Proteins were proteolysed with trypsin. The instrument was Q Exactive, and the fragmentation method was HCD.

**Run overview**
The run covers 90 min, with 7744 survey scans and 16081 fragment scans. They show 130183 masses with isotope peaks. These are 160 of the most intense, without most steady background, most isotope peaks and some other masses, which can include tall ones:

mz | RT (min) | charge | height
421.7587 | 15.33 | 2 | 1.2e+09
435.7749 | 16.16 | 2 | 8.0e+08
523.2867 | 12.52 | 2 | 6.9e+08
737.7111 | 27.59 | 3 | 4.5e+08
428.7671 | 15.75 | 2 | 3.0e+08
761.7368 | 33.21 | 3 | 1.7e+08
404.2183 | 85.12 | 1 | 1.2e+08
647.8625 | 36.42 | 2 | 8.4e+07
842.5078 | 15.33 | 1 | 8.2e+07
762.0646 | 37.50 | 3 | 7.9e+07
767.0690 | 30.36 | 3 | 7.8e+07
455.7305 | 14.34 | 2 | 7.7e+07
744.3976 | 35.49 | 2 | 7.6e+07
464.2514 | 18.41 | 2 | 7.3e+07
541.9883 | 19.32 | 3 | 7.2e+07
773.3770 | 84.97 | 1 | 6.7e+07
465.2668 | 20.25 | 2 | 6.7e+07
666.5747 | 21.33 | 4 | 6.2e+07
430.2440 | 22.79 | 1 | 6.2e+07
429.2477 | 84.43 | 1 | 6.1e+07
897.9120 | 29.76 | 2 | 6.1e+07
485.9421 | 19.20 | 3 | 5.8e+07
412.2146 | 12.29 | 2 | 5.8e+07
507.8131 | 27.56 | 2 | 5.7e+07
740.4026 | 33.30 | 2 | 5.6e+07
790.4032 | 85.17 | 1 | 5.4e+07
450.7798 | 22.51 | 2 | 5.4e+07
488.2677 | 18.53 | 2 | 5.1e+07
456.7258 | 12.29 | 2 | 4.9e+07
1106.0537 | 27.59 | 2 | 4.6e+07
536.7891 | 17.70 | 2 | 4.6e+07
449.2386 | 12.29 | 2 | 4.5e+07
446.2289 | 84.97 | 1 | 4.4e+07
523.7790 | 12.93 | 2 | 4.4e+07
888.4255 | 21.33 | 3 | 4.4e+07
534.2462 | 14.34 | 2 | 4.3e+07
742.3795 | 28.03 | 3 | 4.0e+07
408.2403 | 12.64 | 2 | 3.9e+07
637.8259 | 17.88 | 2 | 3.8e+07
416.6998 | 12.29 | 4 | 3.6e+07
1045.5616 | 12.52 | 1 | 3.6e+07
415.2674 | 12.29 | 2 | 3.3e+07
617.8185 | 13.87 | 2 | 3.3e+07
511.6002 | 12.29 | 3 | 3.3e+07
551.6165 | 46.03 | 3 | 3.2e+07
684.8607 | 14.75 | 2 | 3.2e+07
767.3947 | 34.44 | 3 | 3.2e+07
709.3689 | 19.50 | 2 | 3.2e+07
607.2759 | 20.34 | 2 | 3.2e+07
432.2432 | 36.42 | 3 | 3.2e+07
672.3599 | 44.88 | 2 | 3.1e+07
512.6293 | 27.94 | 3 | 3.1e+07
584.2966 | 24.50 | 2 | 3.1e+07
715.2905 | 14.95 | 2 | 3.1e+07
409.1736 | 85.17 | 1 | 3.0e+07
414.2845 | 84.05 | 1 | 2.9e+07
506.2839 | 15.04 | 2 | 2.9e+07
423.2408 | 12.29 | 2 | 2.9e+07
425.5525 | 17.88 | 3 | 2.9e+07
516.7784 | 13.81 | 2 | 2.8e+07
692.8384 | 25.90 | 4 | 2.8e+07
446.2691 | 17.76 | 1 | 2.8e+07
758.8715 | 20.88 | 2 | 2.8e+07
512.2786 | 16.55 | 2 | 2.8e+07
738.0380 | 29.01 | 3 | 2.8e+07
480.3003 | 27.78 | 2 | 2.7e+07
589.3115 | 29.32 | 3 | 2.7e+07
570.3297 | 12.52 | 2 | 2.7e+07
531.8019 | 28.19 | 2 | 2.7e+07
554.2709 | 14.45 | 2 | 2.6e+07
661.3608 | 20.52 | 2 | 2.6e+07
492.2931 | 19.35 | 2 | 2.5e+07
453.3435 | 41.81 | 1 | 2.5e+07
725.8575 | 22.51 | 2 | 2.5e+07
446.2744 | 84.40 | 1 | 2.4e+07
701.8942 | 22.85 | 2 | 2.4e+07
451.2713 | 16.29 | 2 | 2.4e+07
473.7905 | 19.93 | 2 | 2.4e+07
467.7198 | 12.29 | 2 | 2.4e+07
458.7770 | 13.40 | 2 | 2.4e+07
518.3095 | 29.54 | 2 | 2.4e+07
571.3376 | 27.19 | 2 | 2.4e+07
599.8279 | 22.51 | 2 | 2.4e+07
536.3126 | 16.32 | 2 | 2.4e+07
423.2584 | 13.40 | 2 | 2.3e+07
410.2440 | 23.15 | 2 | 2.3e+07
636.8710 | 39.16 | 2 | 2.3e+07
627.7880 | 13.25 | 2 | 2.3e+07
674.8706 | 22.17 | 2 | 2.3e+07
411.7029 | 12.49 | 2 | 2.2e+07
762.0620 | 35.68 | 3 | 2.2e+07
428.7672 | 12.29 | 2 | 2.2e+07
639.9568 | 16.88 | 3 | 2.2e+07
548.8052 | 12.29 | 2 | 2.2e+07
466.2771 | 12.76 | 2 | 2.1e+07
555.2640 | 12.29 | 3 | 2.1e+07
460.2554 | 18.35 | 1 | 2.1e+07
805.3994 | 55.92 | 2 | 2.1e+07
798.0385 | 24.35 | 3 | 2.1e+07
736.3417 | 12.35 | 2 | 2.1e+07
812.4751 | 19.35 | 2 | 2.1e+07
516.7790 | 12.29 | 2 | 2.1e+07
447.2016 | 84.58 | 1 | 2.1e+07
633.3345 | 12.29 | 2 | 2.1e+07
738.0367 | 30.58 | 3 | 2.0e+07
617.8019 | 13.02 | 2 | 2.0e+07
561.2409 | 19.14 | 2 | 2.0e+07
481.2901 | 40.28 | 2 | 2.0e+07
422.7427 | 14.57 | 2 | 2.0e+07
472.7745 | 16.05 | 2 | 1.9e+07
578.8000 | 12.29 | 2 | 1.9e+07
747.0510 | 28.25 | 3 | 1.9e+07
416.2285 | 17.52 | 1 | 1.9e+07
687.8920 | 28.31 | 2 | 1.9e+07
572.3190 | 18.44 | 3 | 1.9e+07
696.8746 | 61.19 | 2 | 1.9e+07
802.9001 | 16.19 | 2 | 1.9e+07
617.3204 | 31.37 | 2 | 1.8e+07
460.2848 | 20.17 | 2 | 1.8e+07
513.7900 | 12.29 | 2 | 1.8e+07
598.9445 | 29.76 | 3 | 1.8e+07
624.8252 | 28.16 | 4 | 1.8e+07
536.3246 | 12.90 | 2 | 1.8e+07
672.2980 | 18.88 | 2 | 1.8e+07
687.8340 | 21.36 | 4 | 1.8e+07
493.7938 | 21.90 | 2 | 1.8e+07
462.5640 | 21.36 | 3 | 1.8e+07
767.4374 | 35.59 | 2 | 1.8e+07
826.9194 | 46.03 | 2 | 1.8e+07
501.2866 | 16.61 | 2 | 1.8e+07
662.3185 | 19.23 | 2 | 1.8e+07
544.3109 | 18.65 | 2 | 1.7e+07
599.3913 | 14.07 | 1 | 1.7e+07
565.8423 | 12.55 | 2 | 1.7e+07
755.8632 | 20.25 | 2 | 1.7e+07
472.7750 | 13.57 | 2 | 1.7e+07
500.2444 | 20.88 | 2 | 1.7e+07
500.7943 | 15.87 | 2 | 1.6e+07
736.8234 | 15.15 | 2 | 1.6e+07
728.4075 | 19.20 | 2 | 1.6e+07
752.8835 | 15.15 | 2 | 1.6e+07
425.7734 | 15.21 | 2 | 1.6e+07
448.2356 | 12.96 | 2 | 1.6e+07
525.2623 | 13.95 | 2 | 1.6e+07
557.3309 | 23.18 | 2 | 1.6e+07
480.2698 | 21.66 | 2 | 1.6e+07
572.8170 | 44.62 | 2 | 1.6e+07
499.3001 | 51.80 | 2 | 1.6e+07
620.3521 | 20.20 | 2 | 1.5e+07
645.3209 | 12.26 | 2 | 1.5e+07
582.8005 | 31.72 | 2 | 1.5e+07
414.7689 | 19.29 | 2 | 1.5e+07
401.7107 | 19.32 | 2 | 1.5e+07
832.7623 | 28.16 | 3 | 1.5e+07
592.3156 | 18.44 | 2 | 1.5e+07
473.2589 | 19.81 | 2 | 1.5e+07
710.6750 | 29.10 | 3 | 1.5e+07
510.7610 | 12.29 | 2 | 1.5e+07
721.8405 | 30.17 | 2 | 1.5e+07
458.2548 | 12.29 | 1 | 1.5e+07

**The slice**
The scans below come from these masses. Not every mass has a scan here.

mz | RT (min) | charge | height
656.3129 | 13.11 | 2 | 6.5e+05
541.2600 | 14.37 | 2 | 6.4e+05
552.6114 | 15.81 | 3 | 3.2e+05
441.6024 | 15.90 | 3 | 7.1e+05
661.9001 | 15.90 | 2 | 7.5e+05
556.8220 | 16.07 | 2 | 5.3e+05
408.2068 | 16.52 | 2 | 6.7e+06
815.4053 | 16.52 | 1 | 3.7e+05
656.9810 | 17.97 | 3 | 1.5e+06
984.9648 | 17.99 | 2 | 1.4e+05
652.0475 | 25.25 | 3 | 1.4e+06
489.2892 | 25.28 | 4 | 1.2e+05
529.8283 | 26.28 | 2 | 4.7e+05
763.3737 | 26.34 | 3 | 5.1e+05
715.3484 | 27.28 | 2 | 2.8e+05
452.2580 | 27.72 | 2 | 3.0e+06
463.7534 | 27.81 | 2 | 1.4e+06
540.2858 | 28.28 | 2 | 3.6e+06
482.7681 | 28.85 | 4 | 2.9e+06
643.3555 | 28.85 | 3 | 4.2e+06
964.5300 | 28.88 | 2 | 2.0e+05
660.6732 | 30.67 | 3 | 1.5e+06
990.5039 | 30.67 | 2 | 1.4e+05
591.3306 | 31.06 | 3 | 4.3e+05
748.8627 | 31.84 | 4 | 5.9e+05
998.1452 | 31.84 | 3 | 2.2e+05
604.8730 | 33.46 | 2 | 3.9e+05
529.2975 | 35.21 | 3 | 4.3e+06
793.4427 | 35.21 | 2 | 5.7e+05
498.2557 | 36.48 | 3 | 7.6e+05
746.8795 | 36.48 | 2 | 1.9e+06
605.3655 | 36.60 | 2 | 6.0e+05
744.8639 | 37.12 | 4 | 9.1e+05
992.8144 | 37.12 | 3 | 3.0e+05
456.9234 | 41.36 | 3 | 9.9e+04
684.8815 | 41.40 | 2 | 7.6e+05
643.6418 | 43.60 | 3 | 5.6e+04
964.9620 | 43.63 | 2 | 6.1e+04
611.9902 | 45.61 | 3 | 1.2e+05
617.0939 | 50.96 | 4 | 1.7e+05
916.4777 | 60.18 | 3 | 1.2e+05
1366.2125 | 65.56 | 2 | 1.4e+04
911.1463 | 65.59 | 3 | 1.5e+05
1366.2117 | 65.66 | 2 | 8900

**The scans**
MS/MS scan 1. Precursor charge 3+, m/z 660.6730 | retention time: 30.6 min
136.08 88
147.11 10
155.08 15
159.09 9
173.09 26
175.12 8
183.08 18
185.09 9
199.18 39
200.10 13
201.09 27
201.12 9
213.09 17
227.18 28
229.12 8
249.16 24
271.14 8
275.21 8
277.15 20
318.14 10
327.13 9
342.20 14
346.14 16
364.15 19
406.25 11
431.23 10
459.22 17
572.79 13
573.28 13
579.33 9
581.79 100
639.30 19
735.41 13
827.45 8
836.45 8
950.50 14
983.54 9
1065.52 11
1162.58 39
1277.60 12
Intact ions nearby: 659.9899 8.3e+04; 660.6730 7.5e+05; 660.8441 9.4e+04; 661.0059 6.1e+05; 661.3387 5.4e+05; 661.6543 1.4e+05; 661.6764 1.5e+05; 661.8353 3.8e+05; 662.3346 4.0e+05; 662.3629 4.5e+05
Sequence: EAYLLLDPDNTSLEMKK [0.99]
Assigned peaks: 136.08 is Imm-Y; 147.11 is y_1; 173.09 is a_2; 183.08 is b_2-18; 185.09 is DP-28 internal; 199.18 is LL-28 internal; 201.09 is b_2; 201.12 is SL internal; 213.09 is DP internal; 227.18 is LL internal; 229.12 is LD internal; 249.16 is YL-28 internal; 275.21 is y_2; 277.15 is YL internal; 327.13 is PDN internal; 342.20 is LLD internal; 346.14 is b_3-18; 364.15 is b_3; 406.25 is y_3; 459.22 is b_4-18; 572.79 is y_10-18^2; 573.28 is y_10-17^2; 581.79 is y_10^2; 639.30 is y_11^2; 735.41 is y_6; 836.45 is y_7; 950.50 is y_8; 1065.52 is y_9; 1162.58 is y_10; 1277.60 is y_11

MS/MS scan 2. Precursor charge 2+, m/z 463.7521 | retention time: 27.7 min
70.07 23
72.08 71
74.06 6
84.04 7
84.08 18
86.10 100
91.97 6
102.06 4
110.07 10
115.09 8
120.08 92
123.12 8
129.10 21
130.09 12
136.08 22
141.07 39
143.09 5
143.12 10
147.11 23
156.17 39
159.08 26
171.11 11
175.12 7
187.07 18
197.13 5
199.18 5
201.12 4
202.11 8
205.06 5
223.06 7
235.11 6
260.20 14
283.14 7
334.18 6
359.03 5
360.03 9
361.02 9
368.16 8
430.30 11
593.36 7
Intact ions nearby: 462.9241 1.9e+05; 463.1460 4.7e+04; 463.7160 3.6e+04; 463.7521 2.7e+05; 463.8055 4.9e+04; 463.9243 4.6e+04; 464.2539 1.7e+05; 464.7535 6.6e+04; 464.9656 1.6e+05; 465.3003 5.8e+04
Sequence: ADFYGILK [0.99]
Assigned peaks: 84.08 is Imm-K-17; 86.10 is Imm-L/I; 120.08 is Imm-F; 129.10 is y_1-18; 130.09 is y_1-17; 136.08 is Imm-Y; 143.12 is GI-28 internal; 147.11 is y_1; 159.08 is a_2; 171.11 is GI internal; 187.07 is b_2; 260.20 is y_2; 334.18 is YGI internal; 368.16 is FYG internal; 430.30 is y_4; 593.36 is y_5

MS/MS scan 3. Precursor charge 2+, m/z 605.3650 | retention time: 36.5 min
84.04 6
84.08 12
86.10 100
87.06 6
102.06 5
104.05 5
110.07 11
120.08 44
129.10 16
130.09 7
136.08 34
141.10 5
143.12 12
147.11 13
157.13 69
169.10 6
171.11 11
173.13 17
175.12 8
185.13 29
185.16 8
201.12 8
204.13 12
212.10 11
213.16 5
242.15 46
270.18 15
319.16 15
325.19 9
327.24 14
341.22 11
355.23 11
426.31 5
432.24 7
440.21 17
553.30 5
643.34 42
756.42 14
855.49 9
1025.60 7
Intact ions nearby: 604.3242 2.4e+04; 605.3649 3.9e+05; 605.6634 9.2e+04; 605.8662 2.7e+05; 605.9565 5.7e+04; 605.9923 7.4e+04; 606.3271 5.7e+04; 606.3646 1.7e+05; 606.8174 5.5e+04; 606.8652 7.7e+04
Sequence: AIGLVLPNLN(deam)GK [0.99]
Assigned peaks: 84.08 is Imm-K-17; 86.10 is Imm-L/I; 87.06 is Imm-N; 129.10 is y_1-18; 130.09 is y_1-17; 143.12 is IG-28 internal; 147.11 is y_1; 157.13 is a_2; 171.11 is IG internal; 185.13 is b_2; 185.16 is LV-28 internal; 204.13 is y_2; 212.10 is PN internal; 213.16 is LV internal; 242.15 is b_3; 270.18 is GLV internal; 319.16 is y_3; 325.19 is LPN internal; 327.24 is a_4; 355.23 is b_4; 432.24 is y_4; 440.21 is PNLN(deam) internal; 643.34 is y_6; 756.42 is y_7; 855.49 is y_8; 1025.60 is y_10

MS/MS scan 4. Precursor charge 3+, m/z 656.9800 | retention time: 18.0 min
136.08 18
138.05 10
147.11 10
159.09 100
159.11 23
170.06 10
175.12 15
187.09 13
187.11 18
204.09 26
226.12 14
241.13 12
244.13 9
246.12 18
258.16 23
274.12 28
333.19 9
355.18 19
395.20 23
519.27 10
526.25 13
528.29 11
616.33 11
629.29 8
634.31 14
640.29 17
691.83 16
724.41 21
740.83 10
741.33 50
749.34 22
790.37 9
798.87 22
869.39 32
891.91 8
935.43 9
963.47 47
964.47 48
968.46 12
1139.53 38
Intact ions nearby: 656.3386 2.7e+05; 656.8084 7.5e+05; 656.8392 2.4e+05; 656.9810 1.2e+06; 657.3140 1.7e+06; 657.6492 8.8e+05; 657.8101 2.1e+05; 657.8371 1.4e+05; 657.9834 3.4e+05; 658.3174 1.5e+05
Sequence: VSWVDDKGNVQTNMGYR [0.99]
Assigned peaks: 136.08 is Imm-Y; 159.09 is Imm-W; 159.11 is a_2; 175.12 is y_1; 187.11 is b_2; 244.13 is DK internal; 246.12 is SW-28 internal; 274.12 is SW internal; 355.18 is b_3-18; 395.20 is y_3; 526.25 is y_4; 634.31 is y_11^2; 640.29 is y_5; 691.83 is y_12^2; 740.83 is y_13-17^2; 741.33 is y_6; 749.34 is y_13^2; 790.37 is y_14-17^2; 798.87 is y_14^2; 869.39 is y_7; 891.91 is y_15^2; 935.43 is y_16^2; 968.46 is y_8; 1139.53 is y_10

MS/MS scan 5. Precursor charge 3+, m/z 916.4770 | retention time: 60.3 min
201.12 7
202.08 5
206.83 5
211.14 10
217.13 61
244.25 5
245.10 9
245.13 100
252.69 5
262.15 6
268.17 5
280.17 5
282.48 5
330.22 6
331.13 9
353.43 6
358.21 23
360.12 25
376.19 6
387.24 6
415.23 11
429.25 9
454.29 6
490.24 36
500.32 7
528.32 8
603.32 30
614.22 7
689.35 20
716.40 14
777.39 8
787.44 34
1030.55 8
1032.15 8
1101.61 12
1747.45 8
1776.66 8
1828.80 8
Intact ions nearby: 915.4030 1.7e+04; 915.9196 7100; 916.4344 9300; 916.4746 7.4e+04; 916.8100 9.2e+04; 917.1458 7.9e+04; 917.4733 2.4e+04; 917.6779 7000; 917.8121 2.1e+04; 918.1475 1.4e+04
Sequence: VAPFIPLSYLDPM(ox)DANSLALINNSR [0.90]
Assigned peaks: 201.12 is LS internal; 202.08 is NS internal; 211.14 is IP internal; 245.10 is PM(ox) internal; 245.13 is y_2-17; 262.15 is y_2; 268.17 is b_3; 358.21 is PFI internal; 360.12 is DPM(ox) internal; 376.19 is y_3; 387.24 is a_4; 415.23 is b_4; 429.25 is APFI internal; 490.24 is y_4; 500.32 is a_5; 528.32 is b_5; 603.32 is y_5; 689.35 is PLSYLD internal; 716.40 is y_6; 787.44 is y_7; 1101.61 is y_10

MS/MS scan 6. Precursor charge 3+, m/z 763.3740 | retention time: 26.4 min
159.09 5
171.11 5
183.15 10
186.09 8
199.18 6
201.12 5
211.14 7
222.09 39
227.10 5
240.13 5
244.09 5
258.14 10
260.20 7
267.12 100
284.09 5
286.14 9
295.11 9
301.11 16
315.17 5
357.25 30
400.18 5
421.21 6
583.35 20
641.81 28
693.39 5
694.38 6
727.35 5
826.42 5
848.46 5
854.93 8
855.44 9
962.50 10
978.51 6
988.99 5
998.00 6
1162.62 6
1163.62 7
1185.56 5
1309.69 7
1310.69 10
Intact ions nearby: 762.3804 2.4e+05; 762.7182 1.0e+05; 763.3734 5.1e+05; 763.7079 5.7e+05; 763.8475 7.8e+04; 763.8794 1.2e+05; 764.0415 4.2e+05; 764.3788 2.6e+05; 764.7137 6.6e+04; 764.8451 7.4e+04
Sequence: MYNGIGQDVFTVNHQPEPIK picked at isotope +1 [0.90]
Assigned peaks: 171.11 is GI internal; 183.15 is PI-28 internal; 186.09 is GQ internal; 201.12 is TV internal; 211.14 is PI internal; 227.10 is PE internal; 244.09 is QD internal; 260.20 is y_2; 267.12 is a_2; 295.11 is b_2; 301.11 is GQD internal; 315.17 is TVN internal; 357.25 is y_3; 400.18 is GQDV internal; 583.35 is y_5; 693.39 is y_6-18; 694.38 is y_6-17; 826.42 is y_14^2; 848.46 is y_7; 854.93 is y_15^2; 855.44 is y_15^2 M+1; 962.50 is y_8; 1162.62 is y_10; 1163.62 is y_10 M+1; 1309.69 is y_11; 1310.69 is y_11 M+1

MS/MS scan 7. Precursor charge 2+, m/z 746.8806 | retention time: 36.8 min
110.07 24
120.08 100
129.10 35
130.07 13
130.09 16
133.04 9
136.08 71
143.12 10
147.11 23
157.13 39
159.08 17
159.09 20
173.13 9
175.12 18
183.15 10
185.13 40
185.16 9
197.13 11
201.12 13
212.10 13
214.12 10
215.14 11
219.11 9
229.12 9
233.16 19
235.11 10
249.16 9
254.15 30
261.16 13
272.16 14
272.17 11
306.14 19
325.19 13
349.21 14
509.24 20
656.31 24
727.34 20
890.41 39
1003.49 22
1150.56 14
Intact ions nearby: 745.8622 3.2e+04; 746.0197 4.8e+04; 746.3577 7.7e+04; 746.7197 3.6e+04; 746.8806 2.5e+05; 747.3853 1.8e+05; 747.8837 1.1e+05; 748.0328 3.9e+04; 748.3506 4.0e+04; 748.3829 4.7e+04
Sequence: LASAFIYAFC(cam)TTK [0.99]
Assigned peaks: 120.08 is Imm-F; 129.10 is y_1-18; 130.09 is y_1-17; 133.04 is Imm-C(cam); 136.08 is Imm-Y; 147.11 is y_1; 157.13 is a_2; 159.08 is AS internal; 185.13 is b_2; 219.11 is AF internal; 233.16 is FI-28 internal; 235.11 is YA internal; 254.15 is b_3-18; 261.16 is FI internal; 272.16 is b_3; 306.14 is SAF internal; 325.19 is b_4-18; 349.21 is y_3; 509.24 is y_4; 656.31 is y_5; 727.34 is y_6; 890.41 is y_7; 1003.49 is y_8; 1150.56 is y_9

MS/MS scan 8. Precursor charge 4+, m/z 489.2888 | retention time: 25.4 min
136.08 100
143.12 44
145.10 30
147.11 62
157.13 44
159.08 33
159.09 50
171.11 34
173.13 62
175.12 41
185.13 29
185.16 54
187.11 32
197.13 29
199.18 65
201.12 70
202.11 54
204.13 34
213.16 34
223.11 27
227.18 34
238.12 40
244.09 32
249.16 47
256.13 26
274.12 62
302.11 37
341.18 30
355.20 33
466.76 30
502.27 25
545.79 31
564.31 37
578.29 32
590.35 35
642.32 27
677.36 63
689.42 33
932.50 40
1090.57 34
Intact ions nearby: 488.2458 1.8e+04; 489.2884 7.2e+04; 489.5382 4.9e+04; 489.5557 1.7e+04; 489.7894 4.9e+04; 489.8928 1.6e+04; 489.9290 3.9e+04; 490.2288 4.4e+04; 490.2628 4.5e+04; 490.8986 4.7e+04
Sequence: IIAPGTVIVSAGGEVSDIKK [0.90]
Assigned peaks: 147.11 is y_1; 199.18 is a_2; 227.18 is b_2; 238.12 is PGT-18 internal; 244.09 is GGE internal; 256.13 is PGT internal; 355.20 is PGTV internal; 466.76 is y_9^2; 502.27 is y_10^2; 545.79 is y_11^2; 590.35 is y_5; 689.42 is y_6; 932.50 is y_9; 1090.57 is y_11

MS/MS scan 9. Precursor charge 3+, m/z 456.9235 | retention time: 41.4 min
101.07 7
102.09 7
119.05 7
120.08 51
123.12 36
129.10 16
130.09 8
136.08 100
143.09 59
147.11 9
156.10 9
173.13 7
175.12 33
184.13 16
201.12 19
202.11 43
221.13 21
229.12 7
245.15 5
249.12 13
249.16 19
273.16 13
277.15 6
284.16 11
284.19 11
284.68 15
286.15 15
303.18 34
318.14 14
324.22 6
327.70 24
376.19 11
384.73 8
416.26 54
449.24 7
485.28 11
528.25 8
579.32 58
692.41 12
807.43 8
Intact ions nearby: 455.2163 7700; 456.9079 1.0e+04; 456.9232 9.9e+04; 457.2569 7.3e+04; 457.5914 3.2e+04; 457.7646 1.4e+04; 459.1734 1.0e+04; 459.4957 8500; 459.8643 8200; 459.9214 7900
Sequence: ISTFLDIYIQR [0.99]
Assigned peaks: 101.07 is Imm-Q; 120.08 is Imm-F; 136.08 is Imm-Y; 173.13 is a_2; 175.12 is y_1; 201.12 is b_2; 221.13 is TF-28 internal; 229.12 is LD internal; 249.12 is TF internal; 249.16 is IY-28 internal; 277.15 is IY internal; 284.16 is b_3-18; 286.15 is y_2-17; 303.18 is y_2; 376.19 is FLD internal; 416.26 is y_3; 449.24 is b_4; 579.32 is y_4; 692.41 is y_5; 807.43 is y_6

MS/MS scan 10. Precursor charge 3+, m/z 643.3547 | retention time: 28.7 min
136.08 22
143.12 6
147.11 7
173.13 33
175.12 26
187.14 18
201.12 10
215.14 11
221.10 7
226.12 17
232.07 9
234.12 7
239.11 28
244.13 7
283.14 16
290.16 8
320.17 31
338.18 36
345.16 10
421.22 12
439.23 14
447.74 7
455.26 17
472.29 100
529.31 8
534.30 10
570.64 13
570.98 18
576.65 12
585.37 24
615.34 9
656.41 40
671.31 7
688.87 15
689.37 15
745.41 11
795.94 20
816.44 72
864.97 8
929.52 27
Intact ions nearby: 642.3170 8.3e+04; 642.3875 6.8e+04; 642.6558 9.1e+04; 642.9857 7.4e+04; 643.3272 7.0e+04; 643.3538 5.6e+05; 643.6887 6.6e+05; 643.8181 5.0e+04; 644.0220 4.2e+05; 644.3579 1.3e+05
Sequence: SIHTLFGDKLC(cam)AIPSLR [0.99]
Assigned peaks: 173.13 is a_2; 175.12 is y_1; 187.14 is TL-28 internal; 201.12 is b_2; 215.14 is TL internal; 221.10 is HT-18 internal; 232.07 is C(cam)A internal; 239.11 is HT internal; 244.13 is DK internal; 320.17 is b_3-18; 338.18 is b_3; 345.16 is LC(cam)A internal; 421.22 is b_4-18; 439.23 is b_4; 455.26 is y_4-17; 472.29 is y_4; 529.31 is y_9^2; 534.30 is b_5-18; 576.65 is y_15^3; 585.37 is y_5; 615.34 is y_11^2; 656.41 is y_6; 688.87 is y_12^2; 689.37 is y_12^2 M+1; 745.41 is y_13^2; 795.94 is y_14^2; 816.44 is y_7; 929.52 is y_8

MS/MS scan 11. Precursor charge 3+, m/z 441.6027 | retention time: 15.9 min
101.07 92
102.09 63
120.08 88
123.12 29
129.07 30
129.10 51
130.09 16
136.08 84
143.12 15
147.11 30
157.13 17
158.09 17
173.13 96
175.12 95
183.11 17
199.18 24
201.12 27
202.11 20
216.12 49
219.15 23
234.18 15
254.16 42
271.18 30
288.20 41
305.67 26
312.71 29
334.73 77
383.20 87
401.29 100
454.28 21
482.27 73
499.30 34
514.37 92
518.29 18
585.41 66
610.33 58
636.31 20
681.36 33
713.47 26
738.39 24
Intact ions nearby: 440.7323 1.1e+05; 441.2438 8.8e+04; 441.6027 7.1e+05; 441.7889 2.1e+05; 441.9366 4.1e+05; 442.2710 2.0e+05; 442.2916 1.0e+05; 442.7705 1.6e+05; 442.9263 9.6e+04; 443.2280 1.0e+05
Sequence: RPEVQQAIILR [0.99]
Assigned peaks: 101.07 is Imm-Q; 158.09 is y_1-17; 175.12 is y_1; 254.16 is b_2; 271.18 is y_2-17; 288.20 is y_2; 305.67 is b_5^2; 383.20 is b_3; 401.29 is y_3; 454.28 is a_4; 482.27 is b_4; 514.37 is y_4; 585.41 is y_5; 610.33 is b_5; 713.47 is y_6; 738.39 is b_6

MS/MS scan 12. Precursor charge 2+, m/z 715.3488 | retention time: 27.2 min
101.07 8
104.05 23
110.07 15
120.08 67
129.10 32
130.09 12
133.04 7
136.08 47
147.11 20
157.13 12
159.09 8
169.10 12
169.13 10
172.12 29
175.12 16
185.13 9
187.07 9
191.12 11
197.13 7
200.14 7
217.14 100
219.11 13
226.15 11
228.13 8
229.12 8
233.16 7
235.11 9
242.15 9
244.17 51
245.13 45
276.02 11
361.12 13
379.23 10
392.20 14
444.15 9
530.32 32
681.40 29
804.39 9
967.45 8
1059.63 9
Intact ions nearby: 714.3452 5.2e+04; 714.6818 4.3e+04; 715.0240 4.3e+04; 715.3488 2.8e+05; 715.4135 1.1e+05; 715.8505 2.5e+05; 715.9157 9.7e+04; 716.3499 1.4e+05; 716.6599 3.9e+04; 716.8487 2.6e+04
Sequence: MLFAYC(cam)EATVPK [0.99]
Assigned peaks: 104.05 is Imm-M; 120.08 is Imm-F; 129.10 is y_1-18; 130.09 is y_1-17; 133.04 is Imm-C(cam); 136.08 is Imm-Y; 147.11 is y_1; 169.13 is VP-28 internal; 191.12 is FA-28 internal; 197.13 is VP internal; 217.14 is a_2; 219.11 is FA internal; 226.15 is y_2-18; 235.11 is AY internal; 244.17 is y_2; 245.13 is b_2; 361.12 is C(cam)EA internal; 392.20 is b_3; 804.39 is y_7; 967.45 is y_8

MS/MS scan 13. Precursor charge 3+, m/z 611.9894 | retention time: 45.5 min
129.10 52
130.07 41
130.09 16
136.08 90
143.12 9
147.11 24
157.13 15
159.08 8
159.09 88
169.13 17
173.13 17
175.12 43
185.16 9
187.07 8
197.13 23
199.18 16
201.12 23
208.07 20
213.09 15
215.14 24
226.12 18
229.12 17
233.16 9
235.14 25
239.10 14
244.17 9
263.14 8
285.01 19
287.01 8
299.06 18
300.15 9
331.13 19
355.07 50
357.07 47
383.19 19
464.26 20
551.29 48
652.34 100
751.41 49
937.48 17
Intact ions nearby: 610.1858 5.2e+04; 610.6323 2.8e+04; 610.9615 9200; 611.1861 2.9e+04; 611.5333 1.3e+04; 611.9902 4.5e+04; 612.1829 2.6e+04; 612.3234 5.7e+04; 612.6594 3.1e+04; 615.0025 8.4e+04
Sequence: KDPVADLGTWVTSFAAR [0.90]
Assigned peaks: 159.09 is Imm-W; 175.12 is y_1; 226.12 is b_2-18; 300.15 is ADL internal; 383.19 is DPVA internal; 464.26 is y_4; 551.29 is y_5; 652.34 is y_6; 751.41 is y_7; 937.48 is y_8

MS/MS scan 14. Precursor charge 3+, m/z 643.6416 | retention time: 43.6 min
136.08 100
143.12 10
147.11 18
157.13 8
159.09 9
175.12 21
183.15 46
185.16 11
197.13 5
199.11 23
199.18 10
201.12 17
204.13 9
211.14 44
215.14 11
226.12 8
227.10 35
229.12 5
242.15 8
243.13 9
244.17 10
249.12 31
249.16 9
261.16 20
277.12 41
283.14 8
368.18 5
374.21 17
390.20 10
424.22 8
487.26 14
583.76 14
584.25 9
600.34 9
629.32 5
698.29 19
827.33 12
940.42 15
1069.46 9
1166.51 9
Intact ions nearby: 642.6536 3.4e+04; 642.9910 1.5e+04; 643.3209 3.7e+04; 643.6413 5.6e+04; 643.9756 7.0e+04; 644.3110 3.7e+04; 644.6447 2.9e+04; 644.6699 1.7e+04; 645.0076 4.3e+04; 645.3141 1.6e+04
Sequence: FELPIYPELENC(cam)YNK [0.99]
Assigned peaks: 136.08 is Imm-Y; 147.11 is y_1; 183.15 is LP-28 internal; 199.11 is PE-28 internal; 211.14 is LP internal; 215.14 is EL-28 internal; 227.10 is PE internal; 243.13 is EL internal; 249.12 is a_2; 261.16 is y_2; 277.12 is b_2; 374.21 is PIY internal; 390.20 is b_3; 424.22 is y_3; 487.26 is b_4; 583.76 is y_9^2; 584.25 is y_4; 600.34 is b_5; 698.29 is y_5; 827.33 is y_6; 940.42 is y_7; 1069.46 is y_8; 1166.51 is y_9

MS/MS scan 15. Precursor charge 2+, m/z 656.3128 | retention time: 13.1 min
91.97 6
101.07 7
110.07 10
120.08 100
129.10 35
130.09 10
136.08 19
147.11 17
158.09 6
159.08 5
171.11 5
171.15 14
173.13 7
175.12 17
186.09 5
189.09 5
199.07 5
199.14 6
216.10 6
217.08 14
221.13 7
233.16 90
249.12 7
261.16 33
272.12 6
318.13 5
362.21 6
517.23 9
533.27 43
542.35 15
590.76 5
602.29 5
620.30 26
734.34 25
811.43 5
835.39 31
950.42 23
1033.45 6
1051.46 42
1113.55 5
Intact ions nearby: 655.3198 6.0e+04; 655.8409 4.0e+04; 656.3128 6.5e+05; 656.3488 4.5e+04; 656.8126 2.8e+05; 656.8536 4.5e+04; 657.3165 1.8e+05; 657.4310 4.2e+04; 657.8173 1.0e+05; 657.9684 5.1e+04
Sequence: LFTDTNSPSSSR [0.99]
Assigned peaks: 120.08 is Imm-F; 158.09 is y_1-17; 175.12 is y_1; 189.09 is TD-28 internal; 199.07 is TD-18 internal; 216.10 is TN internal; 217.08 is TD internal; 221.13 is FT-28 internal; 233.16 is a_2; 249.12 is FT internal; 261.16 is b_2; 272.12 is SPS internal; 318.13 is TDT internal; 362.21 is b_3; 517.23 is y_10-18^2; 533.27 is y_5; 590.76 is y_11-18^2; 602.29 is y_6-18; 620.30 is y_6; 734.34 is y_7; 835.39 is y_8; 950.42 is y_9; 1033.45 is b_10-17; 1051.46 is y_10

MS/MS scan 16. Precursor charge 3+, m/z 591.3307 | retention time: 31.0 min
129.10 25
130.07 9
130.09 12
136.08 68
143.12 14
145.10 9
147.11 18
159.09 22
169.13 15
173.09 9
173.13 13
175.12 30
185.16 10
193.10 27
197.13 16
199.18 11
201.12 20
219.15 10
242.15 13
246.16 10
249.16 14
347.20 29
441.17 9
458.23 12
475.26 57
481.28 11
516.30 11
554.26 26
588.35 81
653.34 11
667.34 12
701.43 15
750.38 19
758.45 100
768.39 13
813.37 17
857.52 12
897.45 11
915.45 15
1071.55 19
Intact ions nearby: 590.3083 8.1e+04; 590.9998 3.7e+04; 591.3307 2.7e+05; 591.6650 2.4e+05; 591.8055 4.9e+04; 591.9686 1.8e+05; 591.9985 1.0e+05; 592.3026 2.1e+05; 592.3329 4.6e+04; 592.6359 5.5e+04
Sequence: LTSHDITFVGIIQTAR [0.99]
Assigned peaks: 145.10 is TA-28 internal; 173.09 is TA internal; 175.12 is y_1; 197.13 is b_2-18; 242.15 is IQ internal; 246.16 is y_2; 347.20 is y_3; 441.17 is TSHD internal; 458.23 is b_8^2; 475.26 is y_4; 554.26 is b_5; 588.35 is y_5; 667.34 is b_6; 701.43 is y_6; 750.38 is b_7-18; 758.45 is y_7; 768.39 is b_7; 857.52 is y_8; 897.45 is b_8-18; 915.45 is b_8; 1071.55 is b_10

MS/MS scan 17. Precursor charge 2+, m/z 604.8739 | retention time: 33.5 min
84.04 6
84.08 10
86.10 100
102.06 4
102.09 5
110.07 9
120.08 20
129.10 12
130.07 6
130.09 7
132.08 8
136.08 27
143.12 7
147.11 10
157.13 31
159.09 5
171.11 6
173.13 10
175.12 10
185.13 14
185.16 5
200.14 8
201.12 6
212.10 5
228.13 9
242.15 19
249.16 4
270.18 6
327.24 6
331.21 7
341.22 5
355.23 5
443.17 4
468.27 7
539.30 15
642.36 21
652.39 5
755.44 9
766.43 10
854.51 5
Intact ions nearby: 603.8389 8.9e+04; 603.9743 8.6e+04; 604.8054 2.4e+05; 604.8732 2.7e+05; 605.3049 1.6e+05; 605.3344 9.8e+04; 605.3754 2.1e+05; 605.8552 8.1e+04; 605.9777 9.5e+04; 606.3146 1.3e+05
Compared with scan 3, this peptide measures about 0.98 Da lighter. Recurring here: scan 3's b_2, b_3, b_4 and y_1. Shifted by that mass: that scan's y_6 to 642.36, y_7 to 755.44, y_8 to 854.51.
Sequence: AIGLVLPNLNGK [0.99]
Assigned peaks: 84.08 is Imm-K-17; 86.10 is Imm-L/I; 129.10 is y_1-18; 130.09 is y_1-17; 143.12 is IG-28 internal; 147.11 is y_1; 157.13 is a_2; 171.11 is IG internal; 185.13 is b_2; 200.14 is NL-28 internal; 212.10 is PN internal; 228.13 is NL internal; 242.15 is b_3; 270.18 is GLV internal; 327.24 is a_4; 355.23 is b_4; 642.36 is y_6; 755.44 is y_7; 854.51 is y_8

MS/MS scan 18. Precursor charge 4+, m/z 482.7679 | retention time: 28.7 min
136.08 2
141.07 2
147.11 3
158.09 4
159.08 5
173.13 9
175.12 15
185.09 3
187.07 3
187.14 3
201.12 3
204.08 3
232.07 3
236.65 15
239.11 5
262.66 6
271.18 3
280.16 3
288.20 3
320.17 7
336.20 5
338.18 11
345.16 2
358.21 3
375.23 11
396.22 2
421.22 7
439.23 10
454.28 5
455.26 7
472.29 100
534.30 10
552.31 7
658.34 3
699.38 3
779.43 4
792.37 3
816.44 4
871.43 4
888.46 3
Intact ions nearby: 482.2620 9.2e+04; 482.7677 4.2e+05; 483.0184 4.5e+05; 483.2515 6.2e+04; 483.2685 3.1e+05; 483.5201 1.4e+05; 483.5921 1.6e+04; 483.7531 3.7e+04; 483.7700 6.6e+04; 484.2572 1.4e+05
The same neutral mass as scan 10, at another charge and at about the same time. Recurring here: that scan's b_2, b_3, b_4, y_1, y_4 and y_7.
Sequence: SIHTLFGDKLC(cam)AIPSLR [0.99]
Assigned peaks: 158.09 is y_1-17; 173.13 is a_2; 175.12 is y_1; 185.09 is PS internal; 201.12 is b_2; 204.08 is C(cam)A-28 internal; 232.07 is C(cam)A internal; 236.65 is y_4^2; 239.11 is HT internal; 271.18 is y_2-17; 288.20 is y_2; 320.17 is b_3-18; 338.18 is b_3; 345.16 is LC(cam)A internal; 358.21 is y_3-17; 375.23 is y_3; 421.22 is b_4-18; 439.23 is b_4; 454.28 is y_4-18; 455.26 is y_4-17; 472.29 is y_4; 534.30 is b_5-18; 552.31 is b_5; 699.38 is b_6; 816.44 is y_7; 871.43 is b_8

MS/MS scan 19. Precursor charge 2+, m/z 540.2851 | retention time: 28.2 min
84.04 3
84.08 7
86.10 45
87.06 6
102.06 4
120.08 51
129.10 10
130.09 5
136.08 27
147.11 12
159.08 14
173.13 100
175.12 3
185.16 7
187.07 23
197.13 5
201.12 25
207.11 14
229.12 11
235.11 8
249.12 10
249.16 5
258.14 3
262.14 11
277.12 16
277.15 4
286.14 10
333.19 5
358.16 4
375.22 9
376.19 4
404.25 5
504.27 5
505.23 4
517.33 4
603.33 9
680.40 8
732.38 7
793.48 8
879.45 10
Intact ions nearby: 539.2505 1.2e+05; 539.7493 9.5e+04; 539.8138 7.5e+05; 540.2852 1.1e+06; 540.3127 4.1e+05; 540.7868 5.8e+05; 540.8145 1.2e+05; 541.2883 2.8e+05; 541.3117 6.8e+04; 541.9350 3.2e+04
Sequence: SLFEVEIDK [0.99]
Assigned peaks: 84.04 is Imm-E-18; 84.08 is Imm-K-17; 86.10 is Imm-L/I; 102.06 is Imm-E; 120.08 is Imm-F; 129.10 is y_1-18; 130.09 is y_1-17; 147.11 is y_1; 173.13 is a_2; 201.12 is b_2; 229.12 is EV internal; 249.12 is FE-28 internal; 262.14 is y_2; 277.12 is FE internal; 358.16 is EVE internal; 375.22 is y_3; 376.19 is FEV internal; 504.27 is y_4; 505.23 is FEVE internal; 603.33 is y_5; 732.38 is y_6; 879.45 is y_7
Likely interfering peptide: DAVIYIGSIK (2+), giving 187.07 is b_2; 286.14 is b_3; 404.25 is y_4; 517.33 is y_5; 680.40 is y_6; 793.48 is y_7

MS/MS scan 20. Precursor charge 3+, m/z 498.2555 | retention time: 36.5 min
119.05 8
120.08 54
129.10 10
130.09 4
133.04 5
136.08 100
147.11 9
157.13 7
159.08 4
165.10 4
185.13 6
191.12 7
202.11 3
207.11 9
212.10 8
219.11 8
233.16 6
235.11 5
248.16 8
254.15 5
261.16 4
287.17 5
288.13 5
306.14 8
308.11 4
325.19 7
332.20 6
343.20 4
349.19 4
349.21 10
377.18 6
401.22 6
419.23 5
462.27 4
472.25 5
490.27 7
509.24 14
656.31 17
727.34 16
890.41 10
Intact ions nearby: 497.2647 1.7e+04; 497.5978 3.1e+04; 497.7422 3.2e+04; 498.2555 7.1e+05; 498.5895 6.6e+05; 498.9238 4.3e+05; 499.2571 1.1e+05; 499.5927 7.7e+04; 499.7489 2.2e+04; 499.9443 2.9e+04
Same neutral mass as scan 7, at another charge and at about the same time. Shared peaks include that scan's b_2, y_1, y_3, y_4, y_5, y_6 and y_7.
Sequence: LASAFIYAFC(cam)TTK [0.99]
Assigned peaks: 120.08 is Imm-F; 129.10 is y_1-18; 130.09 is y_1-17; 133.04 is Imm-C(cam); 136.08 is Imm-Y; 147.11 is y_1; 157.13 is a_2; 159.08 is AS internal; 185.13 is b_2; 191.12 is AF-28 internal; 207.11 is YA-28 internal; 219.11 is AF internal; 233.16 is FI-28 internal; 235.11 is YA internal; 248.16 is y_2; 254.15 is b_3-18; 261.16 is FI internal; 288.13 is SAF-18 internal; 306.14 is SAF internal; 308.11 is FC(cam) internal; 325.19 is b_4-18; 332.20 is AFI internal; 343.20 is b_4; 349.21 is y_3; 377.18 is ASAF internal; 419.23 is SAFI internal; 462.27 is a_5; 472.25 is b_5-18; 490.27 is b_5; 509.24 is y_4; 656.31 is y_5; 727.34 is y_6; 890.41 is y_7

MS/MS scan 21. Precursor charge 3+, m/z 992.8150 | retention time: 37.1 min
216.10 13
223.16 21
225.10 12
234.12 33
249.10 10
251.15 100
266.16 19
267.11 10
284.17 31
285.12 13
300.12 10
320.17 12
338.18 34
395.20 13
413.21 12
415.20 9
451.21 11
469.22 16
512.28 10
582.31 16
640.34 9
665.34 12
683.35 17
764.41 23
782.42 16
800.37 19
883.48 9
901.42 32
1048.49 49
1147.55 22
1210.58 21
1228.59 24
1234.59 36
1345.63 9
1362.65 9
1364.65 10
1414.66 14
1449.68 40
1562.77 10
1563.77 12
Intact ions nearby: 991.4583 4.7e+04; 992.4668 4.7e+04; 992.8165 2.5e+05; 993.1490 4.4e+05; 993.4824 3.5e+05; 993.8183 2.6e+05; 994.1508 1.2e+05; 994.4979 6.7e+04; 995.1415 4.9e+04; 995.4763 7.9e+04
Sequence: LHSMLTVTESEWLSQSVFTC(cam)QVEHK [0.99]
Assigned peaks: 216.10 is SQ internal; 223.16 is a_2; 225.10 is HS internal; 249.10 is EH-18 internal; 251.15 is b_2; 266.16 is y_2-18; 267.11 is EH internal; 284.17 is y_2; 320.17 is b_3-18; 338.18 is b_3; 395.20 is y_3-18; 413.21 is y_3; 451.21 is y_7^2; 469.22 is b_4; 512.28 is y_4; 582.31 is b_5; 640.34 is y_5; 665.34 is b_6-18; 683.35 is b_6; 764.41 is b_7-18; 782.42 is b_7; 800.37 is y_6; 901.42 is y_7; 1048.49 is y_8; 1147.55 is y_9; 1210.58 is b_11-18; 1228.59 is b_11; 1234.59 is y_10; 1345.63 is y_11-17; 1362.65 is y_11; 1414.66 is b_12; 1449.68 is y_12; 1562.77 is y_13; 1563.77 is y_13 M+1

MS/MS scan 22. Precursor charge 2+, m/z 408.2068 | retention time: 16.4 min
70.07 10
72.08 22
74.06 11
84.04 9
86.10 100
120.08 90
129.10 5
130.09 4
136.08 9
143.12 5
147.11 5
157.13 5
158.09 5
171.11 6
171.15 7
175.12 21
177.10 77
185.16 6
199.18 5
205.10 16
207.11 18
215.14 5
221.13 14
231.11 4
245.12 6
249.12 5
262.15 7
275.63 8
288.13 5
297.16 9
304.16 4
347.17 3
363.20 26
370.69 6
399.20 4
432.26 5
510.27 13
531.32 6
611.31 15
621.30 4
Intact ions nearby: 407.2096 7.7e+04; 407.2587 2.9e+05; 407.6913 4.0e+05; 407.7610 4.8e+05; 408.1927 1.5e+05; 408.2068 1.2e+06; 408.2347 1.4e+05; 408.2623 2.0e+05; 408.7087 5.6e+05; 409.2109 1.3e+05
Sequence: GFTFTSR [0.99]
Assigned peaks: 74.06 is Imm-T; 120.08 is Imm-F; 158.09 is y_1-17; 175.12 is y_1; 177.10 is a_2; 205.10 is b_2; 221.13 is FT-28 internal; 231.11 is FT-18 internal; 245.12 is y_2-17; 249.12 is FT internal; 262.15 is y_2; 288.13 is b_3-18; 297.16 is y_5-18^2; 363.20 is y_3; 370.69 is y_6-18^2; 399.20 is precursor-18^2; 510.27 is y_4; 611.31 is y_5

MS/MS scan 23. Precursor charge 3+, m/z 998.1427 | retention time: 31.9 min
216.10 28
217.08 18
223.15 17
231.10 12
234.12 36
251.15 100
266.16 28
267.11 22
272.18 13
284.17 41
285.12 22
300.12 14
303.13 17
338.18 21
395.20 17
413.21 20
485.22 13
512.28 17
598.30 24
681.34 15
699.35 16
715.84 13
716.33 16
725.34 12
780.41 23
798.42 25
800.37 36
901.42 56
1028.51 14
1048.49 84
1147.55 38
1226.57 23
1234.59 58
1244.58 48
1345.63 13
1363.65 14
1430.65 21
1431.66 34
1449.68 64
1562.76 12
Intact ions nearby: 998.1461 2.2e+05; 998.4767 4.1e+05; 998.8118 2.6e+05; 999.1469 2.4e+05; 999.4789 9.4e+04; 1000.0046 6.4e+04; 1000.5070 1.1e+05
Against scan 21, the neutral mass is about 15.98 Da heavier. Recurring here: that scan's y_4, y_6, y_7, y_8, y_9, y_10, y_12 and y_13. Moved by the same mass: scan 21's b_4 to 485.22, b_5 to 598.30, b_6 to 699.35, b_7 to 798.42, b_11 to 1244.58.
Sequence: LHSM(ox)LTVTESEWLSQSVFTC(cam)QVEHK [0.99]
Assigned peaks: 216.10 is SQ internal; 217.08 is ES internal; 223.15 is a_2; 231.10 is TE internal; 251.15 is b_2; 266.16 is y_2-18; 267.11 is EH internal; 284.17 is y_2; 285.12 is SQS-18 internal; 303.13 is SQS internal; 338.18 is b_3; 395.20 is y_3-18; 413.21 is y_3; 485.22 is b_4; 512.28 is y_4; 598.30 is b_5; 681.34 is b_6-18; 699.35 is b_6; 715.84 is b_12^2; 716.33 is y_12-18^2; 725.34 is y_12^2; 780.41 is b_7-18; 798.42 is b_7; 800.37 is y_6; 901.42 is y_7; 1028.51 is b_9; 1048.49 is y_8; 1147.55 is y_9; 1226.57 is b_11-18; 1234.59 is y_10; 1244.58 is b_11; 1345.63 is y_11-17; 1430.65 is b_12; 1431.66 is y_12-18; 1449.68 is y_12; 1562.76 is y_13

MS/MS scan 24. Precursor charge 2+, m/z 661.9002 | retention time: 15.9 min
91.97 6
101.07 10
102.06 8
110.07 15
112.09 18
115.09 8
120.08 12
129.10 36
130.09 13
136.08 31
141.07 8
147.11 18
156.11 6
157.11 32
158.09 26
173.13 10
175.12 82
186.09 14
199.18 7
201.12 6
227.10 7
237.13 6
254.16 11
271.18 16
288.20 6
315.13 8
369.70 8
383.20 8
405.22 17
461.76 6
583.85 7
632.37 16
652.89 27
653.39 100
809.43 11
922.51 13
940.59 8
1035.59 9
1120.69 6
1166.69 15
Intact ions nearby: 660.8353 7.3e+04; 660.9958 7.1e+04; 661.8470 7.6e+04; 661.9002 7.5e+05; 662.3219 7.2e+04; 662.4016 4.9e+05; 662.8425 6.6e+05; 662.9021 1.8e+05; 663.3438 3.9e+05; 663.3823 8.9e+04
Same neutral mass as scan 11, in a different charge state and at about the same time. Shared peaks include scan 11's b_2, b_3, y_1 and y_2.
Sequence: RPEVQQAIILR [0.99]
Assigned peaks: 101.07 is Imm-Q; 102.06 is Imm-E; 112.09 is Imm-R-17; 157.11 is y_1-18; 158.09 is y_1-17; 175.12 is y_1; 227.10 is PE internal; 237.13 is b_2-17; 254.16 is b_2; 271.18 is y_2-17; 288.20 is y_2; 369.70 is b_6^2; 383.20 is b_3; 405.22 is b_7^2; 461.76 is b_8^2; 583.85 is y_10^2; 652.89 is precursor-18^2; 653.39 is precursor-17^2; 809.43 is b_7; 922.51 is b_8; 940.59 is y_8; 1035.59 is b_9; 1166.69 is y_10

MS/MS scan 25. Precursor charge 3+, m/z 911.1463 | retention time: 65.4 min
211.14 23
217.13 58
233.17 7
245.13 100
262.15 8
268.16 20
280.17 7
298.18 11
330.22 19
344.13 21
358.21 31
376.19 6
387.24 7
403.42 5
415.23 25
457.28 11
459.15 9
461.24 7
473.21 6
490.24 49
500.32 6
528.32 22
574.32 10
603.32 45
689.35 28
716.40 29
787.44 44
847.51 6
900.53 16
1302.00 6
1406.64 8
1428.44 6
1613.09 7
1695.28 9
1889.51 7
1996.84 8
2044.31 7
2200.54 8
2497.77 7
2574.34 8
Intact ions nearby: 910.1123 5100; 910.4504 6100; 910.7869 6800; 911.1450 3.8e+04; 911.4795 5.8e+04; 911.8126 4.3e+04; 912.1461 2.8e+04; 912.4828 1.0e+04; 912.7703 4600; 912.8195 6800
Compared with scan 5, this peptide measures about 15.99 Da lighter. Recurring here: that scan's b_4, b_5, y_2, y_3, y_4, y_5, y_6 and y_7.
Sequence: VAPFIPLSYLDPMDANSLALINNSR [0.90]
Assigned peaks: 211.14 is IP internal; 245.13 is y_2-17; 262.15 is y_2; 268.16 is b_3; 280.17 is PLS-18 internal; 298.18 is PLS internal; 344.13 is DPM internal; 358.21 is PFI internal; 376.19 is y_3; 387.24 is a_4; 415.23 is b_4; 459.15 is DPMD internal; 461.24 is PLSY internal; 473.21 is y_4-17; 490.24 is y_4; 500.32 is a_5; 528.32 is b_5; 574.32 is PLSYL internal; 603.32 is y_5; 689.35 is PLSYLD internal; 716.40 is y_6; 787.44 is y_7; 900.53 is y_8

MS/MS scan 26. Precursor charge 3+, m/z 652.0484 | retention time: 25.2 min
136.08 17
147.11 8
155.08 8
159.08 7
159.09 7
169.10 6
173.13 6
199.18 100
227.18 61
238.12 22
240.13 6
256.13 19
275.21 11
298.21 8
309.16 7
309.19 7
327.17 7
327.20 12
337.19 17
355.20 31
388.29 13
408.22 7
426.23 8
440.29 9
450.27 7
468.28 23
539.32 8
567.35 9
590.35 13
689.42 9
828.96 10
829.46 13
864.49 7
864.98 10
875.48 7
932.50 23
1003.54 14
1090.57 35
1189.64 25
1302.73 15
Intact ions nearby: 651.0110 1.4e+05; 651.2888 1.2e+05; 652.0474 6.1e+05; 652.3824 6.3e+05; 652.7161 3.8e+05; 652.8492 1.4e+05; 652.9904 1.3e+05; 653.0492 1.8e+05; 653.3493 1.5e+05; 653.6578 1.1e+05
The same neutral mass as scan 8, at another charge and at about the same time. Recurring here: that scan's b_2, y_1, y_5, y_6, y_9 and y_11.
Sequence: IIAPGTVIVSAGGEVSDIKK [0.99]
Assigned peaks: 147.11 is y_1; 155.08 is PG internal; 159.08 is GT internal; 169.10 is AP internal; 199.18 is a_2; 227.18 is b_2; 238.12 is PGT-18 internal; 256.13 is PGT internal; 275.21 is y_2; 298.21 is b_3; 327.17 is APGT internal; 355.20 is PGTV internal; 388.29 is y_3; 468.28 is PGTVI internal; 567.35 is PGTVIV internal; 590.35 is y_5; 689.42 is y_6; 828.96 is y_17^2; 829.46 is y_17^2 M+1; 864.49 is y_18^2; 875.48 is y_8; 932.50 is y_9; 1003.54 is y_10; 1090.57 is y_11; 1189.64 is y_12; 1302.73 is y_13

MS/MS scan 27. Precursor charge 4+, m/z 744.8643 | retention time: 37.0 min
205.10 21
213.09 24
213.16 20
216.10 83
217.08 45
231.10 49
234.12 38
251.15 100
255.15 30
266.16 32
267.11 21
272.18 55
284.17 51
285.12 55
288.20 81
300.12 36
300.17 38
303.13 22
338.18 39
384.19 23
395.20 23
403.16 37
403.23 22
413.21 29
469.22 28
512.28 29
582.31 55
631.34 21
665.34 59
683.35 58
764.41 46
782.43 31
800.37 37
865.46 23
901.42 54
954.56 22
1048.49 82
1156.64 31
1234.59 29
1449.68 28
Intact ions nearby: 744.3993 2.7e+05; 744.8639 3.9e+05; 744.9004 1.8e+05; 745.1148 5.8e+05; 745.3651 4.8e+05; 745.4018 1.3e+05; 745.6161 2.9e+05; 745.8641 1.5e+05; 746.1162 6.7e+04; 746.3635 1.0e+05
Same neutral mass as scan 21, at another charge and at about the same time. Recurring here: scan 21's y_2, y_3, y_4, y_6, y_7, y_8, y_10 and y_12.
Sequence: LHSMLTVTESEWLSQSVFTC(cam)QVEHK [0.99]
Assigned peaks: 213.09 is TE-18 internal; 216.10 is SQ internal; 217.08 is ES internal; 231.10 is TE internal; 251.15 is b_2; 266.16 is y_2-18; 267.11 is EH internal; 272.18 is WL-28 internal; 284.17 is y_2; 285.12 is SQS-18 internal; 300.17 is WL internal; 303.13 is SQS internal; 338.18 is b_3; 395.20 is y_3-18; 403.16 is SEW internal; 413.21 is y_3; 469.22 is b_4; 512.28 is y_4; 582.31 is b_5; 665.34 is b_6-18; 683.35 is b_6; 764.41 is b_7-18; 782.43 is b_7; 800.37 is y_6; 865.46 is b_8-18; 901.42 is y_7; 1048.49 is y_8; 1234.59 is y_10; 1449.68 is y_12

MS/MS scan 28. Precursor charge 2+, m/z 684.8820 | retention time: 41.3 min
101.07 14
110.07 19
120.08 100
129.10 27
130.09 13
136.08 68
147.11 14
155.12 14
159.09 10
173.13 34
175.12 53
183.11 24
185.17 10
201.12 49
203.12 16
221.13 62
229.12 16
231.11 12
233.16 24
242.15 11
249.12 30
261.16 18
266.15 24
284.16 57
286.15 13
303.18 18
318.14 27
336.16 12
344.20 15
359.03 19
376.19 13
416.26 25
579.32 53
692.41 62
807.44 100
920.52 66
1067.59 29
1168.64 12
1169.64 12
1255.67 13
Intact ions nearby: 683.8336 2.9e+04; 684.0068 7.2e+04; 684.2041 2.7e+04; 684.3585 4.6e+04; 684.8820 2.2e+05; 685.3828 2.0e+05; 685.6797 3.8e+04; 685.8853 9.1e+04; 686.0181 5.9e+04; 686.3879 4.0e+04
Same neutral mass as scan 9, at another charge and at about the same time. The peaks in common include that scan's b_2, y_1, y_2, y_3, y_4, y_5 and y_6.
Sequence: ISTFLDIYIQR [0.99]
Assigned peaks: 101.07 is Imm-Q; 120.08 is Imm-F; 136.08 is Imm-Y; 173.13 is a_2; 175.12 is y_1; 183.11 is b_2-18; 201.12 is b_2; 221.13 is TF-28 internal; 229.12 is LD internal; 231.11 is TF-18 internal; 233.16 is FL-28 internal; 242.15 is IQ internal; 249.12 is TF internal; 261.16 is FL internal; 284.16 is b_3-18; 286.15 is y_2-17; 303.18 is y_2; 318.14 is STF-18 internal; 336.16 is STF internal; 376.19 is FLD internal; 416.26 is y_3; 579.32 is y_4; 692.41 is y_5; 807.44 is y_6; 920.52 is y_7; 1067.59 is y_8; 1168.64 is y_9; 1169.64 is y_9 M+1; 1255.67 is y_10

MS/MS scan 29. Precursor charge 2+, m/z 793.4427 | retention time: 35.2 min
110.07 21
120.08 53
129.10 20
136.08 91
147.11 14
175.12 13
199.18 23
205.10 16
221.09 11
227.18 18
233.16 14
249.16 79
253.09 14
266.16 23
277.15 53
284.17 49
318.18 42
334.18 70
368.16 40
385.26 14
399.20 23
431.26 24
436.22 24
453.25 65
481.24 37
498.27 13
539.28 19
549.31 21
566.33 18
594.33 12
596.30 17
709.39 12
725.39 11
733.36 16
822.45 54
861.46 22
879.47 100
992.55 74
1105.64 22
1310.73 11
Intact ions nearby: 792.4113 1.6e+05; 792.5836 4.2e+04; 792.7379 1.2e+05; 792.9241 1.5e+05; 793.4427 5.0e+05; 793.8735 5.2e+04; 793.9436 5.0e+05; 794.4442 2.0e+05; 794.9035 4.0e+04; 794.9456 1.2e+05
Sequence: LYGFILGPGGLVDHK [0.99]
Assigned peaks: 110.07 is Imm-H; 120.08 is Imm-F; 129.10 is y_1-18; 136.08 is Imm-Y; 147.11 is y_1; 199.18 is IL-28 internal; 205.10 is GF internal; 221.09 is YG internal; 227.18 is IL internal; 249.16 is a_2; 253.09 is DH internal; 266.16 is y_2-18; 277.15 is b_2; 284.17 is y_2; 318.18 is GFI internal; 334.18 is b_3; 368.16 is YGF internal; 399.20 is y_3; 431.26 is GFIL internal; 453.25 is a_4; 481.24 is b_4; 498.27 is y_4; 539.28 is PGGLVD internal; 566.33 is a_5; 594.33 is b_5; 725.39 is y_7; 822.45 is y_8; 861.46 is y_9-18; 879.47 is y_9; 992.55 is y_10; 1105.64 is y_11

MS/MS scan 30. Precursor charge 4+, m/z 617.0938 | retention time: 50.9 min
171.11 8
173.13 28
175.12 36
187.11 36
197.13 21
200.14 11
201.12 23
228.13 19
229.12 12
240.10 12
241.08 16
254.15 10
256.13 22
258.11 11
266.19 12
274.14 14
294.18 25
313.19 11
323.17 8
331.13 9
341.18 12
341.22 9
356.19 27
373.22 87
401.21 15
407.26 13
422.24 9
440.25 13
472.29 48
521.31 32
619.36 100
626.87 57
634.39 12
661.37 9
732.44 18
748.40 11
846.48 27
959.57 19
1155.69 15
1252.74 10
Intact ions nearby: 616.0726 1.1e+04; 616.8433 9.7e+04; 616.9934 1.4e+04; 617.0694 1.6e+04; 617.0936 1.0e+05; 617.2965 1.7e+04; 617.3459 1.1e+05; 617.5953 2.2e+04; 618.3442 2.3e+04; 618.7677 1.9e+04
Sequence: SVSISGPVVEEQPPVLNIFVPTR picked at isotope +1 [0.99]
Assigned peaks: 173.13 is SI-28 internal; 175.12 is y_1; 187.11 is b_2; 197.13 is PV internal; 201.12 is SI internal; 228.13 is y_4-17^2; 229.12 is VE internal; 240.10 is EQ-18 internal; 254.15 is GPV internal; 256.13 is b_3-18; 258.11 is EQ internal; 274.14 is b_3; 294.18 is PPV internal; 323.17 is QPP internal; 341.18 is SGPV internal; 341.22 is LNI internal; 356.19 is y_3-17; 373.22 is y_3; 407.26 is PPVL internal; 422.24 is QPPV internal; 472.29 is y_4; 521.31 is y_9-17^2; 619.36 is y_5; 626.87 is y_11^2; 634.39 is PPVLNI internal; 732.44 is y_6; 846.48 is y_7; 959.57 is y_8; 1155.69 is y_10; 1252.74 is y_11

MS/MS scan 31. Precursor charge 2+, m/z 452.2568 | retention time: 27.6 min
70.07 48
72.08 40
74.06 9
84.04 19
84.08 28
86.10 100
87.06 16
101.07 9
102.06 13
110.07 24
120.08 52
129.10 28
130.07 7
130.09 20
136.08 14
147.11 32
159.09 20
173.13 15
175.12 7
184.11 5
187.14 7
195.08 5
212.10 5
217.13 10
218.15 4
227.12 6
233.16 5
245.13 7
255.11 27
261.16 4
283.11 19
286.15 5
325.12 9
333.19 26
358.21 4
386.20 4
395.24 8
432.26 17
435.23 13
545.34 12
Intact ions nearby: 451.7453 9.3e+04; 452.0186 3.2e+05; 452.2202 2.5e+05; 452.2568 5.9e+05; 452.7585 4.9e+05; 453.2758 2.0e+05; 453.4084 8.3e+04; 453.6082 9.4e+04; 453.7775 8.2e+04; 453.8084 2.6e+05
Sequence: NPFIVWK [0.90]
Assigned peaks: 70.07 is Imm-P; 72.08 is Imm-V; 84.08 is Imm-K-17; 86.10 is Imm-L/I; 87.06 is a_1; 120.08 is Imm-F; 129.10 is y_1-18; 130.09 is y_1-17; 147.11 is y_1; 159.09 is Imm-W; 184.11 is a_2; 195.08 is b_2-17; 212.10 is b_2; 217.13 is PF-28 internal; 233.16 is FI-28 internal; 245.13 is PF internal; 261.16 is FI internal; 286.15 is VW internal; 333.19 is y_2; 358.21 is PFI internal; 395.24 is y_6^2; 432.26 is y_3; 545.34 is y_4

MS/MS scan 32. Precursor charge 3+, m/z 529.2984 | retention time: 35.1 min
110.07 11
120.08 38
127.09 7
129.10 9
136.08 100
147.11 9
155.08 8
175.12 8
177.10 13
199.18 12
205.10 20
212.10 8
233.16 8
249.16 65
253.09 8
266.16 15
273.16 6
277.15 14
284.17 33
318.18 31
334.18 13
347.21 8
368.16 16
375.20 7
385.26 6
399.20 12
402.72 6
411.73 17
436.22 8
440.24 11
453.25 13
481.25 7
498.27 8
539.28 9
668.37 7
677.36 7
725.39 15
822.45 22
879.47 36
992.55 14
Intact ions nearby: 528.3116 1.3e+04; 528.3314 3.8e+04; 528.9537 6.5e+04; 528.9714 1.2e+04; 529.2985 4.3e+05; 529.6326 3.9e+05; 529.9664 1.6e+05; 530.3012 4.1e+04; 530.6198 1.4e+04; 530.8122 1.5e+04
Same neutral mass as scan 29, in a different charge state and at about the same time. Recurring here: scan 29's y_1, y_2, y_3, y_4, y_7, y_8, y_9 and y_10.
Sequence: LYGFILGPGGLVDHK [0.99]
Assigned peaks: 110.07 is Imm-H; 120.08 is Imm-F; 127.09 is GP-28 internal; 129.10 is y_1-18; 136.08 is Imm-Y; 147.11 is y_1; 155.08 is GP internal; 177.10 is GF-28 internal; 205.10 is GF internal; 212.10 is GPG internal; 249.16 is a_2; 253.09 is DH internal; 266.16 is y_2-18; 277.15 is b_2; 284.17 is y_2; 318.18 is GFI internal; 334.18 is b_3; 368.16 is YGF internal; 399.20 is y_3; 402.72 is y_8-18^2; 411.73 is y_8^2; 440.24 is y_9^2; 453.25 is a_4; 481.25 is b_4; 498.27 is y_4; 539.28 is PGGLVD internal; 668.37 is y_6; 725.39 is y_7; 822.45 is y_8; 879.47 is y_9; 992.55 is y_10

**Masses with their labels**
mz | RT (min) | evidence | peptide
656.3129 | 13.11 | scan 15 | LFTDTNSPSSSR
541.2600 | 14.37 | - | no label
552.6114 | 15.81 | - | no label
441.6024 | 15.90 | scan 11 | RPEVQQAIILR
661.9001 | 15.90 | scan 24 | RPEVQQAIILR
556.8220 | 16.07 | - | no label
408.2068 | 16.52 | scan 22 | GFTFTSR
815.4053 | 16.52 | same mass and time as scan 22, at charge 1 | GFTFTSR
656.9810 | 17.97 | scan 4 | VSWVDDKGNVQTNMGYR
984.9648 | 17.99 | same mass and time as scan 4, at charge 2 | VSWVDDKGNVQTNMGYR
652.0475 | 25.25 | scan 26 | IIAPGTVIVSAGGEVSDIKK
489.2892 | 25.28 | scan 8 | IIAPGTVIVSAGGEVSDIKK
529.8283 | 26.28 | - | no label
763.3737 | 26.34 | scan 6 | MYNGIGQDVFTVNHQPEPIK picked at isotope +1
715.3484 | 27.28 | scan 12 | MLFAYC(cam)EATVPK
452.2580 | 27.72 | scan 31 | NPFIVWK
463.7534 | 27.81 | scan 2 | ADFYGILK
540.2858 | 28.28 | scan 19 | SLFEVEIDK
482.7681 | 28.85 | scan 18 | SIHTLFGDKLC(cam)AIPSLR
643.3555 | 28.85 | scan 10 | SIHTLFGDKLC(cam)AIPSLR
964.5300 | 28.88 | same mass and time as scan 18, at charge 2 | SIHTLFGDKLC(cam)AIPSLR
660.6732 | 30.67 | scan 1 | EAYLLLDPDNTSLEMKK
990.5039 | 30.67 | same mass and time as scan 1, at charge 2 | EAYLLLDPDNTSLEMKK
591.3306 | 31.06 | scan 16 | LTSHDITFVGIIQTAR
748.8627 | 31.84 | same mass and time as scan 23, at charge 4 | LHSM(ox)LTVTESEWLSQSVFTC(cam)QVEHK
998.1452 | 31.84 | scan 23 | LHSM(ox)LTVTESEWLSQSVFTC(cam)QVEHK
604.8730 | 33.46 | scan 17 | AIGLVLPNLNGK
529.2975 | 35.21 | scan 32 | LYGFILGPGGLVDHK
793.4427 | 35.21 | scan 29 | LYGFILGPGGLVDHK
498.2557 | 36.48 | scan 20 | LASAFIYAFC(cam)TTK
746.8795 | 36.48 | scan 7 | LASAFIYAFC(cam)TTK
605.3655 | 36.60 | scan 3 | AIGLVLPNLN(deam)GK
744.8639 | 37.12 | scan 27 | LHSMLTVTESEWLSQSVFTC(cam)QVEHK
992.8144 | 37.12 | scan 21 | LHSMLTVTESEWLSQSVFTC(cam)QVEHK
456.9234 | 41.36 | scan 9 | ISTFLDIYIQR
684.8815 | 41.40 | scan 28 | ISTFLDIYIQR
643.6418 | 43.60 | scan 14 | FELPIYPELENC(cam)YNK
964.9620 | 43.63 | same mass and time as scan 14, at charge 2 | FELPIYPELENC(cam)YNK
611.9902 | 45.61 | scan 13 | KDPVADLGTWVTSFAAR
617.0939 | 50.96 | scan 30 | SVSISGPVVEEQPPVLNIFVPTR picked at isotope +1
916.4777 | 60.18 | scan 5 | VAPFIPLSYLDPM(ox)DANSLALINNSR
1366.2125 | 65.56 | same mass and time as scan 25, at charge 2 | VAPFIPLSYLDPMDANSLALINNSR
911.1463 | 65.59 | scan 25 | VAPFIPLSYLDPMDANSLALINNSR
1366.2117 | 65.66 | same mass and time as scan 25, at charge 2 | VAPFIPLSYLDPMDANSLALINNSR